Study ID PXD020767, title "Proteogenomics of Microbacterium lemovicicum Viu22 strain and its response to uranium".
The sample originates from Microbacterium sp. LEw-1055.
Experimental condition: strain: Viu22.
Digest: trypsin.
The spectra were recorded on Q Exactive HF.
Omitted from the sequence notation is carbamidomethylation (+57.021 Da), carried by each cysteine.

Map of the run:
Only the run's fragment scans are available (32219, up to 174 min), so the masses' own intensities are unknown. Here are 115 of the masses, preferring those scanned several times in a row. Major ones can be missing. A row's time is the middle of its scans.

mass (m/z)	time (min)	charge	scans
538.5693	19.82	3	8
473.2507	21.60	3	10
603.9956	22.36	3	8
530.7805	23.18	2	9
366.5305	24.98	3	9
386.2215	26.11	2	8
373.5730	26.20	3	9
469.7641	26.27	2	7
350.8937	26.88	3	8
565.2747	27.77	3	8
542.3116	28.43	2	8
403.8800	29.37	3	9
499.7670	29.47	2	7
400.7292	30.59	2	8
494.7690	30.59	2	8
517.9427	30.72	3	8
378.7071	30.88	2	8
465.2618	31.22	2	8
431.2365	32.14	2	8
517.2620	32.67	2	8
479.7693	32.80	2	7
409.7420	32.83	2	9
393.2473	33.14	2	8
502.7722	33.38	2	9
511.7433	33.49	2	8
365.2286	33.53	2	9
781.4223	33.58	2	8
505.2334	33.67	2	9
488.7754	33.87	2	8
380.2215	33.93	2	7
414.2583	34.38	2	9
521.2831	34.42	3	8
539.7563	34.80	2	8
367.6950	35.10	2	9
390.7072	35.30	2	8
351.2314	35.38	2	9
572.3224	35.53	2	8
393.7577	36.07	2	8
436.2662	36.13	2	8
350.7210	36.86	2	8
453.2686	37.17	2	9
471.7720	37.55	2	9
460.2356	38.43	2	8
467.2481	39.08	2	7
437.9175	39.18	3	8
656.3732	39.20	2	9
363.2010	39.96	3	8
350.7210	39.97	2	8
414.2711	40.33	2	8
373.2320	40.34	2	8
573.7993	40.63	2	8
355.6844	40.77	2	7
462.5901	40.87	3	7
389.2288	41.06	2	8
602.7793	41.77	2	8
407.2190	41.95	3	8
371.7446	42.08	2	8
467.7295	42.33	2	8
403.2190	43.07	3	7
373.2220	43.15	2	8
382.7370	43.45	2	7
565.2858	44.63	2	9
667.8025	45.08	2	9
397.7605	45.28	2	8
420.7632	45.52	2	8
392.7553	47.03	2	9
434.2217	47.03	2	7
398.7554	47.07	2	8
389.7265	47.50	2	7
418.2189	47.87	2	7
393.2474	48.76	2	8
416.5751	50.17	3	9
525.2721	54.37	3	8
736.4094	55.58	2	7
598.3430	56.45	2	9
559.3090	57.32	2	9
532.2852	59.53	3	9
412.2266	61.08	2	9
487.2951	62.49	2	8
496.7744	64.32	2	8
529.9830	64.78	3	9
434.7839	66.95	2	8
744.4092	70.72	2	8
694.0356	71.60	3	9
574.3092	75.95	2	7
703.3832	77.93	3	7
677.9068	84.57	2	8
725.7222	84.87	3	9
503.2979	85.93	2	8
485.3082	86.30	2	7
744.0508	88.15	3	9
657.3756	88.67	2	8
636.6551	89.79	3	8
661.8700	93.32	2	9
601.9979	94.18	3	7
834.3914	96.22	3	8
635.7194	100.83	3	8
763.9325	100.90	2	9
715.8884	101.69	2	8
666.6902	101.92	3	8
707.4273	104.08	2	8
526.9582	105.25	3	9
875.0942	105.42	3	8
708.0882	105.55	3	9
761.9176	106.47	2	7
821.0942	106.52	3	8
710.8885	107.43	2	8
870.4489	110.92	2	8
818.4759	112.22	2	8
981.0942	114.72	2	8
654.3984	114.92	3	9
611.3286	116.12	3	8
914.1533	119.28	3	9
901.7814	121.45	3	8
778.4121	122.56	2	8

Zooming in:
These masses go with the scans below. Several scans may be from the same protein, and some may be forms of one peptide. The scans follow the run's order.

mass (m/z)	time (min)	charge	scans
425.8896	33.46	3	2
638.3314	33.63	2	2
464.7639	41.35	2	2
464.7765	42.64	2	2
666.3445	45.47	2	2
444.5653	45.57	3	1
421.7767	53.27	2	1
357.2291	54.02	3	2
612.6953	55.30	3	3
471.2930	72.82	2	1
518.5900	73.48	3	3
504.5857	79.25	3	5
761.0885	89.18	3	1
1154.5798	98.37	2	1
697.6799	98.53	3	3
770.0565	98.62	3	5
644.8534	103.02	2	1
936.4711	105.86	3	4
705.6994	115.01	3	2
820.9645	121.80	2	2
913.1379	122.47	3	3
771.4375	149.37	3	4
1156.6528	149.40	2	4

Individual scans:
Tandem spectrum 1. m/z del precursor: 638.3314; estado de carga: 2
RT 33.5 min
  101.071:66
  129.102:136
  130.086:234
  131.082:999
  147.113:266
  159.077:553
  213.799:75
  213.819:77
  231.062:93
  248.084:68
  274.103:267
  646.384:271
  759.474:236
ID: SADDQITRLEK 0.99
Annotated peaks: 131.082 = a2+, 159.077 = b2+, 646.384 = y5+, 274.103 = b3+, 147.113 = y1+, 759.474 = y6+, 130.086 = y1-NH3+, 129.102 = y1-H2O+, 231.062 = internal DD, 101.071 = Imm-Q

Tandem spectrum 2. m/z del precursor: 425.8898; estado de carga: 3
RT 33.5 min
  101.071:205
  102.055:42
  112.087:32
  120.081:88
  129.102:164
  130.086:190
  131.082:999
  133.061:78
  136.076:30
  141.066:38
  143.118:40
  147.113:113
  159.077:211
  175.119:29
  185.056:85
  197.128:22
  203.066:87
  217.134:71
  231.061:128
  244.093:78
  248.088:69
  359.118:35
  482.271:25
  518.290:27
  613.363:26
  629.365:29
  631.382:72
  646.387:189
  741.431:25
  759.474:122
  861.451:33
The same neutral mass as scan 1, in a different charge state and at about the same time. Recurring here: scan 1's b2+, y1+, y5+ and y6+.
ID: SADDQITRLEK 0.90
Annotated peaks: 131.082 = a2+, 159.077 = b2+, 101.071 = Imm-Q, 130.086 = y1-NH3+, 646.387 = y5+, 129.102 = y1-H2O+, 231.061 = internal DD, 759.474 = y6+, 147.113 = y1+, 203.066 = internal DD-CO, 244.093 = internal DQ, 102.055 = Imm-E, 141.066 = b2-H2O+, 359.118 = internal DDQ, 112.087 = Imm-R-NH3, 629.365 = y5-NH3+

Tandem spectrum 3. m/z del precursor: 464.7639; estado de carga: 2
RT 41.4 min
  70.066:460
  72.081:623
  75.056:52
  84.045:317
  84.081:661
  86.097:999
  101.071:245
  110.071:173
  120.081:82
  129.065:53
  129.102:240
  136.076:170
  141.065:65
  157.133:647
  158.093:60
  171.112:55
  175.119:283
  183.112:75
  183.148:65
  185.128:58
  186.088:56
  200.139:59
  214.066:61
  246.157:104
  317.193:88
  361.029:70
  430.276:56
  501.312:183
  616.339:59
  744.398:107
ID: AIQDALAAR 0.99
Annotated peaks: 86.097 = Imm-L/I, 157.133 = a2+, 84.045 = Imm-Q-NH3, 175.119 = y1+, 101.071 = Imm-Q, 501.312 = y5+, 744.398 = y7+, 246.157 = y2+, 317.193 = y3+, 158.093 = y1-NH3+, 616.339 = y6+, 185.128 = b2+, 430.276 = y4+

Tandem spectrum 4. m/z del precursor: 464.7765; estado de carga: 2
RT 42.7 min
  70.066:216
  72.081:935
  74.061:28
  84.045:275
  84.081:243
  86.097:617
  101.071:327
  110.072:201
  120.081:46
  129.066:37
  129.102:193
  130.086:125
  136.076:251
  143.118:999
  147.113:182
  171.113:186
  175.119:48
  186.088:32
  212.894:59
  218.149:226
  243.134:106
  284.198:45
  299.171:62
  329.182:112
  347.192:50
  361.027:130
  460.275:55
ID: AVQGLLEAK 0.99
Annotated peaks: 143.118 = a2+, 72.081 = Imm-V, 86.097 = Imm-L/I, 101.071 = Imm-Q, 84.045 = Imm-E-H2O, 84.081 = Imm-K-NH3, 218.149 = y2+, 129.102 = y1-H2O+, 171.113 = b2+, 147.113 = y1+, 130.086 = y1-NH3+, 329.182 = y3-H2O+, 243.134 = internal LE, 299.171 = b3+, 460.275 = y4+, 347.192 = y3+, 284.198 = internal GLL, 186.088 = internal QG

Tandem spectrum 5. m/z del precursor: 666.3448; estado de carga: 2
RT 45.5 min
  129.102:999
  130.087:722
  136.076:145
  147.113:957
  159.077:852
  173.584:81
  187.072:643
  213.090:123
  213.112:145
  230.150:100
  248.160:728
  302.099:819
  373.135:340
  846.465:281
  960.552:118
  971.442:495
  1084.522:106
ID: DADAIAREELTK 0.99
Annotated peaks: 129.102 = y1-H2O+, 147.113 = y1+, 159.077 = a2+, 302.099 = b3+, 248.160 = y2+, 130.087 = y1-NH3+, 187.072 = b2+, 971.442 = b9+, 373.135 = b4+, 846.465 = y7+, 1084.522 = b10+, 230.150 = y2-H2O+

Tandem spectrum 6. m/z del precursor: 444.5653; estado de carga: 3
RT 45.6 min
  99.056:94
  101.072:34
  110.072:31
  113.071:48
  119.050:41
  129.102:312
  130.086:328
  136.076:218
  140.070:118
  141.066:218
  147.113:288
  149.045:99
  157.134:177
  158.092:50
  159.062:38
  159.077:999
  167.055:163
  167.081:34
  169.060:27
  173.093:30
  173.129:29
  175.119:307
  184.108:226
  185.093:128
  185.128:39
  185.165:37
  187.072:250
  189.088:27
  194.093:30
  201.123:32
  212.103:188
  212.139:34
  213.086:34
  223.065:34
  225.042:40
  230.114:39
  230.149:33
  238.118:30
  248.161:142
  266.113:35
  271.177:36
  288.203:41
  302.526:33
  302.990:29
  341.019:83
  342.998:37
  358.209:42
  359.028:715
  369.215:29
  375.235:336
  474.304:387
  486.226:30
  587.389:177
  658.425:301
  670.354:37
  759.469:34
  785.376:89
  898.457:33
Same neutral mass as scan 5, at another charge and at about the same time. The peaks in common include that scan's b2+, y1+ and y2+.
ID: DADAIAREELTK 0.90
Annotated peaks: 159.077 = a2+, 130.086 = y1-NH3+, 129.102 = y1-H2O+, 147.113 = y1+, 187.072 = b2+, 248.161 = y2+, 230.149 = y2-H2O+, 486.226 = b5+, 169.060 = b2-H2O+
Further peaks fit a co-eluting peptide: QTALVSLR (2+, m/z 444.27): 175.119 = y1+, 230.114 = b2+, 288.203 = y2+, 375.235 = y3+, 474.304 = y4+, 587.389 = y5+, 658.425 = y6+, 759.469 = y7+

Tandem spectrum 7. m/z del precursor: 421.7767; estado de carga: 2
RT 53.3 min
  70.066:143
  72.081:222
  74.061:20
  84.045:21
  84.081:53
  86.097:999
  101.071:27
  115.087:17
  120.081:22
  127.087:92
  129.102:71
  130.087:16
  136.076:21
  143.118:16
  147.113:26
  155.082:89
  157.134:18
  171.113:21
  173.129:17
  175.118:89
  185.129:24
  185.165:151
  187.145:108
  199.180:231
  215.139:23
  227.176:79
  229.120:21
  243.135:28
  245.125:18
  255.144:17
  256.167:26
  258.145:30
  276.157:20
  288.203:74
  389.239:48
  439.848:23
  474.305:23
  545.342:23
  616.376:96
ID: LLAAIVSR 0.55; alternatively LLAAVSLR 0.05
More than one sequence is compatible with the scan.
Annotated peaks for the leading candidate: 86.097 = Imm-L/I, 199.180 = a2+, 72.081 = Imm-V, 616.376 = y6+, 175.118 = y1+, 227.176 = b2+, 256.167 = internal LAA, 185.129 = internal LA, 474.305 = y4+, 545.342 = y5+, 245.125 = y2-NH3+, 157.134 = internal LA-CO

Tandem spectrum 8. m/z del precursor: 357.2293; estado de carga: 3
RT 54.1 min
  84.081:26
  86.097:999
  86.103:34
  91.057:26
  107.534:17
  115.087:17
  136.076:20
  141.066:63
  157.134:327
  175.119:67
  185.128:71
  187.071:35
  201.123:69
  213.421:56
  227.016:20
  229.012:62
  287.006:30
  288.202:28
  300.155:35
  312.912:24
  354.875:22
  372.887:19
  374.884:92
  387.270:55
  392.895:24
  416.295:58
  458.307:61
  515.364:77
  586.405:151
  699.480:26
ID: AIADLAVLRK 0.99
From: ATP-dependent Clp protease ATP-binding subunit ClpX (clpX, A0A4Y3QR04, Microbacterium testaceum)
Annotated peaks: 86.097 = Imm-L/I, 157.134 = a2+, 586.405 = y5+, 515.364 = y4+, 185.128 = b2+, 416.295 = y3+, 300.155 = internal IAD, 187.071 = internal AD, 84.081 = Imm-K-NH3, 699.480 = y6+

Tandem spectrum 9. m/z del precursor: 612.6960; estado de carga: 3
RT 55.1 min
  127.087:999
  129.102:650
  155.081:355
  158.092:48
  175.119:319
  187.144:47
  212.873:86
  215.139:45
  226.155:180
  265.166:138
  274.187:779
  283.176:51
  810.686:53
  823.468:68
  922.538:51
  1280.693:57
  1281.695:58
ID: GPKGELTLTVARPIEVR 0.90
Annotated peaks: 127.087 = a2+, 274.187 = y2+, 155.081 = b2+, 175.119 = y1+, 226.155 = internal PK, 265.166 = b3-H2O+, 823.468 = y7-NH3+, 283.176 = b3+, 922.538 = y8-NH3+, 158.092 = y1-NH3+, 187.144 = internal LT-CO, 215.139 = internal LT

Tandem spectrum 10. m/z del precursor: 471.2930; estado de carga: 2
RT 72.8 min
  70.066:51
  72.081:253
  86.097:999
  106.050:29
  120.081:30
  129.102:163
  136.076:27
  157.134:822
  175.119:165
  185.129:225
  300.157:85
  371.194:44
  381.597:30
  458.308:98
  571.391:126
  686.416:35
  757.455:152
Relative to scan 8, the neutral mass is about 128.09 Da lighter. Recurring here: scan 8's b2+. Shifted by that mass: that scan's y5+ to 458.308 (y4+ here), y6+ to 571.391 (y5+ here).
ID: AIADLAVLR 0.75; alternatively ALADLAVLR 0.20
Leucine and isoleucine cannot be told apart here.
From: ATP-dependent Clp protease ATP-binding subunit ClpX (clpX, A0A4Y3QR04, Microbacterium testaceum)
Annotated peaks for the leading candidate: 86.097 = Imm-L/I, 157.134 = a2+, 72.081 = Imm-V, 185.129 = b2+, 175.119 = y1+, 757.455 = y7+, 571.391 = y5+, 458.308 = y4+, 300.157 = internal IAD, 371.194 = b4+, 686.416 = y6+

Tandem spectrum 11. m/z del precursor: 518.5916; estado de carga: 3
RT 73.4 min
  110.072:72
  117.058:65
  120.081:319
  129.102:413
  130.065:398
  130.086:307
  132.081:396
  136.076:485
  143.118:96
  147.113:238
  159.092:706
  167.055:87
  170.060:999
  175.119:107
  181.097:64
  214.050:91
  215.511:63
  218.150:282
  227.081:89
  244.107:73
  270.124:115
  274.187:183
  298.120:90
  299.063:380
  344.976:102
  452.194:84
ID: no peptide assigned

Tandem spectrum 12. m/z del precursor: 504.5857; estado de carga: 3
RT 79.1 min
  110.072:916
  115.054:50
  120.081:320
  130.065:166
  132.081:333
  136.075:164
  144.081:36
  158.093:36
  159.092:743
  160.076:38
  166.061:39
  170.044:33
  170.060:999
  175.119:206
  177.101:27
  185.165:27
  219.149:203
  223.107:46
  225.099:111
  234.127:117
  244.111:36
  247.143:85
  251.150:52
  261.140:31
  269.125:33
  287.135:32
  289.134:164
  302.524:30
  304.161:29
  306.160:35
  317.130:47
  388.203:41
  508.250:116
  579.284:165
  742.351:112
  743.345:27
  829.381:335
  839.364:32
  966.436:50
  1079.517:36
ID: WFVIHSYAGFER 0.99
From: Transcription termination/antitermination protein NusG (nusG, A0A4Y3QNS8, Microbacterium testaceum)
Annotated peaks: 110.072 = Imm-H, 159.092 = Imm-W, 829.381 = y7+, 120.081 = Imm-F, 175.119 = y1+, 219.149 = internal FV-CO, 579.284 = y5+, 136.075 = Imm-Y, 508.250 = y4+, 742.351 = y6+, 225.099 = internal HS, 247.143 = internal FV, 251.150 = internal IH, 966.436 = y8+, 158.093 = y1-NH3+, 1079.517 = y9+, 306.160 = a2+, 287.135 = y2-NH3+, 304.161 = y2+

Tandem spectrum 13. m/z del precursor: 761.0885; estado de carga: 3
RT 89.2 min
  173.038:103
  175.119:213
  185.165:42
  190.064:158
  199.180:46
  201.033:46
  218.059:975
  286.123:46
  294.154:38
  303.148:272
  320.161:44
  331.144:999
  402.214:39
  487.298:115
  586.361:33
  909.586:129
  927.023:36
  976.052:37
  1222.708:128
ID: CGIVGYVGPRPSEPILVAGLAR 0.90
Annotated peaks: 331.144 = b3+, 218.059 = b2+, 303.148 = a3+, 175.119 = y1+, 190.064 = a2+, 909.586 = y9+, 1222.708 = y12+, 487.298 = y5+, 320.161 = internal VGY, 976.052 = y19++, 586.361 = y6+

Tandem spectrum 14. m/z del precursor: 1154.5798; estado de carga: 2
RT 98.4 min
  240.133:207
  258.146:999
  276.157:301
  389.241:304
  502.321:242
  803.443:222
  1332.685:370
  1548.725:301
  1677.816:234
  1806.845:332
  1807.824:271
ID: YREQLLETVAETDEELLEK 0.90
Annotated peaks: 258.146 = y2-H2O+, 1332.685 = b11+, 1806.845 = b15+, 389.241 = y3+, 276.157 = y2+, 502.321 = y4+, 1677.816 = b14+, 803.443 = b6+

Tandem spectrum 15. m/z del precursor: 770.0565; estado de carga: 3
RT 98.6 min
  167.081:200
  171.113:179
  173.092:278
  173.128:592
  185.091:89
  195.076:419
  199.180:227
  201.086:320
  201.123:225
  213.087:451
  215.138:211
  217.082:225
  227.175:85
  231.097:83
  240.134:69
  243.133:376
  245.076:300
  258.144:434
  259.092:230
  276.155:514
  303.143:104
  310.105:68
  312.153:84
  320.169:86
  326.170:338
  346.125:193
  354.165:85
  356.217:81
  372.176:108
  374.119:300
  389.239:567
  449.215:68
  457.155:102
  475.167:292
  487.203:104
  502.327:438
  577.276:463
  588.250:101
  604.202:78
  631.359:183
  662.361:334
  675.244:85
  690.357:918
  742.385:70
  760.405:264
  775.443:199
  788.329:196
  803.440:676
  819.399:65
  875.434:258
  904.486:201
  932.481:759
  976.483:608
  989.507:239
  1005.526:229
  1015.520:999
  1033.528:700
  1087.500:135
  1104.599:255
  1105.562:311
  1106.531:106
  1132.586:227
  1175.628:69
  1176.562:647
Same neutral mass as scan 14, at another charge and at about the same time. The peaks in common include scan 14's b6+, y2+, y3+ and y4+.
ID: YREQLLETVAETDEELLEK 0.99
Annotated peaks: 1015.520 = b8-H2O+, 690.357 = b5+, 932.481 = b7+, 1033.528 = b8+, 803.440 = b6+, 1176.562 = y10+, 976.483 = y8+, 173.128 = internal TV-CO, 389.239 = y3+, 276.155 = y2+, 577.276 = b4+, 213.087 = internal ET-H2O, 502.327 = y4+, 258.144 = y2-H2O+, 243.133 = internal LE, 662.361 = a5+, 201.086 = internal AE, 245.076 = internal DE, 374.119 = internal DEE, 475.167 = internal ETDE, 173.092 = internal AE-CO, 760.405 = y6+, 875.434 = y7+, 259.092 = internal EE, 199.180 = internal LL-CO, 217.082 = internal TD, 201.123 = internal TV, 215.138 = internal LE-CO, 904.486 = a7+, 775.443 = a6+, 346.125 = internal ETD, 631.359 = y5+, 171.113 = internal VA, 372.176 = internal EEL, 303.143 = b2-NH3+, 487.203 = internal DEEL, 320.169 = b2+, 354.165 = internal EEL-H2O, 227.175 = internal LL, 231.097 = internal ET, 356.217 = internal LLE, 449.215 = b3+

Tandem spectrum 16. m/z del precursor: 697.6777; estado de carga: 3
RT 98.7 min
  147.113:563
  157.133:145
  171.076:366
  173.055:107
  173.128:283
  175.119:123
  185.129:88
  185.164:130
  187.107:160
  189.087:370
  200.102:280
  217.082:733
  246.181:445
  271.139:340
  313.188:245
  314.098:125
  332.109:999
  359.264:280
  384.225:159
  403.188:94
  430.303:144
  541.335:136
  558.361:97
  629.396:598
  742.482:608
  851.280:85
ID: unassigned

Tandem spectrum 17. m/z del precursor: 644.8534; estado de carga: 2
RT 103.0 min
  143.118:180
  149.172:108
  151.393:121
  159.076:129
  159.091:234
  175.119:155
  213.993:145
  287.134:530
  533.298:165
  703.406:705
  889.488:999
ID: ASAGIWGLLTSGR 0.99
Annotated peaks: 889.488 = y8+, 703.406 = y7+, 287.134 = b4+, 159.091 = Imm-W, 533.298 = y5+, 175.119 = y1+, 159.076 = b2+

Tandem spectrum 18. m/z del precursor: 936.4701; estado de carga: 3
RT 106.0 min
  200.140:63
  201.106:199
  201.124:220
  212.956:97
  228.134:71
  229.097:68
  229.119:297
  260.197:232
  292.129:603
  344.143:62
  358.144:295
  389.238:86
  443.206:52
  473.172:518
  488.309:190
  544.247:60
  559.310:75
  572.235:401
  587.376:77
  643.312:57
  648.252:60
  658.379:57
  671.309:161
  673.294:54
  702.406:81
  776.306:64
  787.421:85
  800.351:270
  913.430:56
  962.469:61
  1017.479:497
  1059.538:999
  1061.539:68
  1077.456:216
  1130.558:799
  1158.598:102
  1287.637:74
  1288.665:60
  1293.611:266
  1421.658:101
ID: KSTLEVEDDIYQVEVPMEDVVEIK 0.99
From: Transcription termination/antitermination protein NusG (nusG, A0A4Y3QNS8, Microbacterium testaceum)
Annotated peaks: 1059.538 = y9+, 1130.558 = b10+, 292.129 = internal YQ, 473.172 = internal PMED, 1017.479 = b9+, 572.235 = internal PMEDV, 229.119 = internal EV, 358.144 = internal PME, 1293.611 = b11+, 260.197 = y2+, 201.124 = internal EV-CO, 488.309 = y4+, 671.309 = internal PMEDVV, 1158.598 = y10+, 1421.658 = b12+, 389.238 = y3+, 787.421 = b7+, 702.406 = y6+, 587.376 = y5+, 559.310 = b5+, 1287.637 = y11+, 228.134 = internal QV, 200.140 = internal QV-CO, 344.143 = internal VED, 962.469 = y8+, 658.379 = b6+, 443.206 = b8-NH3++

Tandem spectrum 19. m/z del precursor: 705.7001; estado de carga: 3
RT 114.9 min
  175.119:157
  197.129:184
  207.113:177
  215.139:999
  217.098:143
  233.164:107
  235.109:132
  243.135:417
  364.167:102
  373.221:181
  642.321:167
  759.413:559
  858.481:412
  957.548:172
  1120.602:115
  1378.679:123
ID: EIFSFLEEYVVGQEAAKR 0.90
From: ATP-dependent Clp protease ATP-binding subunit ClpX (clpX, A0A4Y3QR04, Microbacterium testaceum)
Annotated peaks: 215.139 = a2+, 759.413 = y7+, 243.135 = b2+, 858.481 = y8+, 207.113 = internal FS-CO, 957.548 = y9+, 175.119 = y1+, 217.098 = internal FS-H2O, 235.109 = internal FS, 1120.602 = y10+

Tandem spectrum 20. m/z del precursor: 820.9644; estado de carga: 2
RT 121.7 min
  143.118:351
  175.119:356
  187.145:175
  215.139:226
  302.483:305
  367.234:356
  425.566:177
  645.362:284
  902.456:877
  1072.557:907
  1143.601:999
ID: GILTLAGIAADELVER 0.90
Annotated peaks: 1143.601 = y11+, 1072.557 = y10+, 902.456 = y8+, 175.119 = y1+, 367.234 = b4-H2O+, 143.118 = a2+, 645.362 = y5+, 215.139 = internal LT, 187.145 = internal LT-CO

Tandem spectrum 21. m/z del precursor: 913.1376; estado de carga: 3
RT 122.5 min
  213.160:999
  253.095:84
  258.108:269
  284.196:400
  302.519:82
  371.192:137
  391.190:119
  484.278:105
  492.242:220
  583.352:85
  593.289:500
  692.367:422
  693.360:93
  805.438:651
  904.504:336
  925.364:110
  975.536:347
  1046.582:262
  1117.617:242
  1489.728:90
ID: LVAADLISQAEHDEQAAAVLVTTSER 0.99
Annotated peaks: 213.160 = b2+, 805.438 = y7+, 593.289 = y5+, 692.367 = y6+, 284.196 = b3+, 975.536 = y9+, 904.504 = y8+, 258.108 = internal EQ, 1046.582 = y10+, 1117.617 = y11+, 492.242 = y4+, 371.192 = internal AADL, 391.190 = y3+, 1489.728 = y14+, 583.352 = b6+, 253.095 = internal HD

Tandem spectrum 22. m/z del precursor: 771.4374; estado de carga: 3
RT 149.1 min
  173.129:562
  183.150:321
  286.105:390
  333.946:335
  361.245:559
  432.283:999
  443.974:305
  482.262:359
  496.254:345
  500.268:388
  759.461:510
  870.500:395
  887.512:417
ID: LGLDTPLSESVLTVQDIVATIK 0.60
Annotated peaks: 432.283 = y4+, 361.245 = y3+, 759.461 = y7+, 887.512 = y8+, 870.500 = y8-NH3+, 500.268 = b5+, 482.262 = b5-H2O+

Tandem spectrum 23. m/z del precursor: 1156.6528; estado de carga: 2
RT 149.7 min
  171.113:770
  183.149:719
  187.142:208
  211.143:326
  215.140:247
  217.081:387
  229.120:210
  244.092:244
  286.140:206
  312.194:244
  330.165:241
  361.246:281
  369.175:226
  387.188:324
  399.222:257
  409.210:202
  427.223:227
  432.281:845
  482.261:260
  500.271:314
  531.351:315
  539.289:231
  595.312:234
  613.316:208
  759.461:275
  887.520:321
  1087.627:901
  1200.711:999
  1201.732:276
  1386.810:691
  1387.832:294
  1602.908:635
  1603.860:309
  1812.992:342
ID: LGLDTPLSESVLTVQDIVATIK 0.99
Annotated peaks: 1200.711 = y11+, 1087.627 = y10+, 432.281 = y4+, 171.113 = b2+, 183.149 = internal PL-CO, 1386.810 = y13+, 1602.908 = y15+, 217.081 = internal DT, 211.143 = internal PL, 387.188 = internal GLDT, 887.520 = y8+, 531.351 = y5+, 500.271 = b5+, 361.246 = y3+, 759.461 = y7+, 482.261 = b5-H2O+, 399.222 = b4+, 215.140 = internal LT, 244.092 = internal QD, 312.194 = internal TPL, 330.165 = internal LDT, 229.120 = internal LD, 613.316 = internal PLSESV, 286.140 = internal GLD

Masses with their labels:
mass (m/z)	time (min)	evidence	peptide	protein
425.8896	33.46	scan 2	SADDQITRLEK	-
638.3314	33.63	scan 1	SADDQITRLEK	-
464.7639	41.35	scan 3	AIQDALAAR	-
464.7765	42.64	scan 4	AVQGLLEAK	-
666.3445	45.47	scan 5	DADAIAREELTK	-
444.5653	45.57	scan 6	DADAIAREELTK	-
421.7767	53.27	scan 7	LLAAIVSR (uncertain)	-
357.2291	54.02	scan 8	AIADLAVLRK	clpX
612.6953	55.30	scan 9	GPKGELTLTVARPIEVR	-
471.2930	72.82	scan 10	AIADLAVLR (I or L uncertain)	clpX
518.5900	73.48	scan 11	not assigned	-
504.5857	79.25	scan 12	WFVIHSYAGFER	nusG
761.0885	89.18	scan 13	CGIVGYVGPRPSEPILVAGLAR	-
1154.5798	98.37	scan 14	YREQLLETVAETDEELLEK	-
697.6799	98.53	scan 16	not assigned	-
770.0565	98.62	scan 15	YREQLLETVAETDEELLEK	-
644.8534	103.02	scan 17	ASAGIWGLLTSGR	-
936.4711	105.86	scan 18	KSTLEVEDDIYQVEVPMEDVVEIK	nusG
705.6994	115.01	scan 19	EIFSFLEEYVVGQEAAKR	clpX
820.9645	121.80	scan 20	GILTLAGIAADELVER	-
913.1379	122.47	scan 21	LVAADLISQAEHDEQAAAVLVTTSER	-
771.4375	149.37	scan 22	LGLDTPLSESVLTVQDIVATIK (uncertain)	-
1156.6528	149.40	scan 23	LGLDTPLSESVLTVQDIVATIK	-

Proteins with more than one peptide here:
- Scans 8, 10 and 19: 3 peptides of ATP-dependent Clp protease ATP-binding subunit ClpX (clpX, A0A4Y3QR04, Microbacterium testaceum). These scans cover residues 68-85 and 359-368 of its 422 residues.
- Scans 12 and 18: 2 peptides of Transcription termination/antitermination protein NusG (nusG, A0A4Y3QNS8, Microbacterium testaceum). These scans cover residues 181-192 and 202-225 of its 370 residues.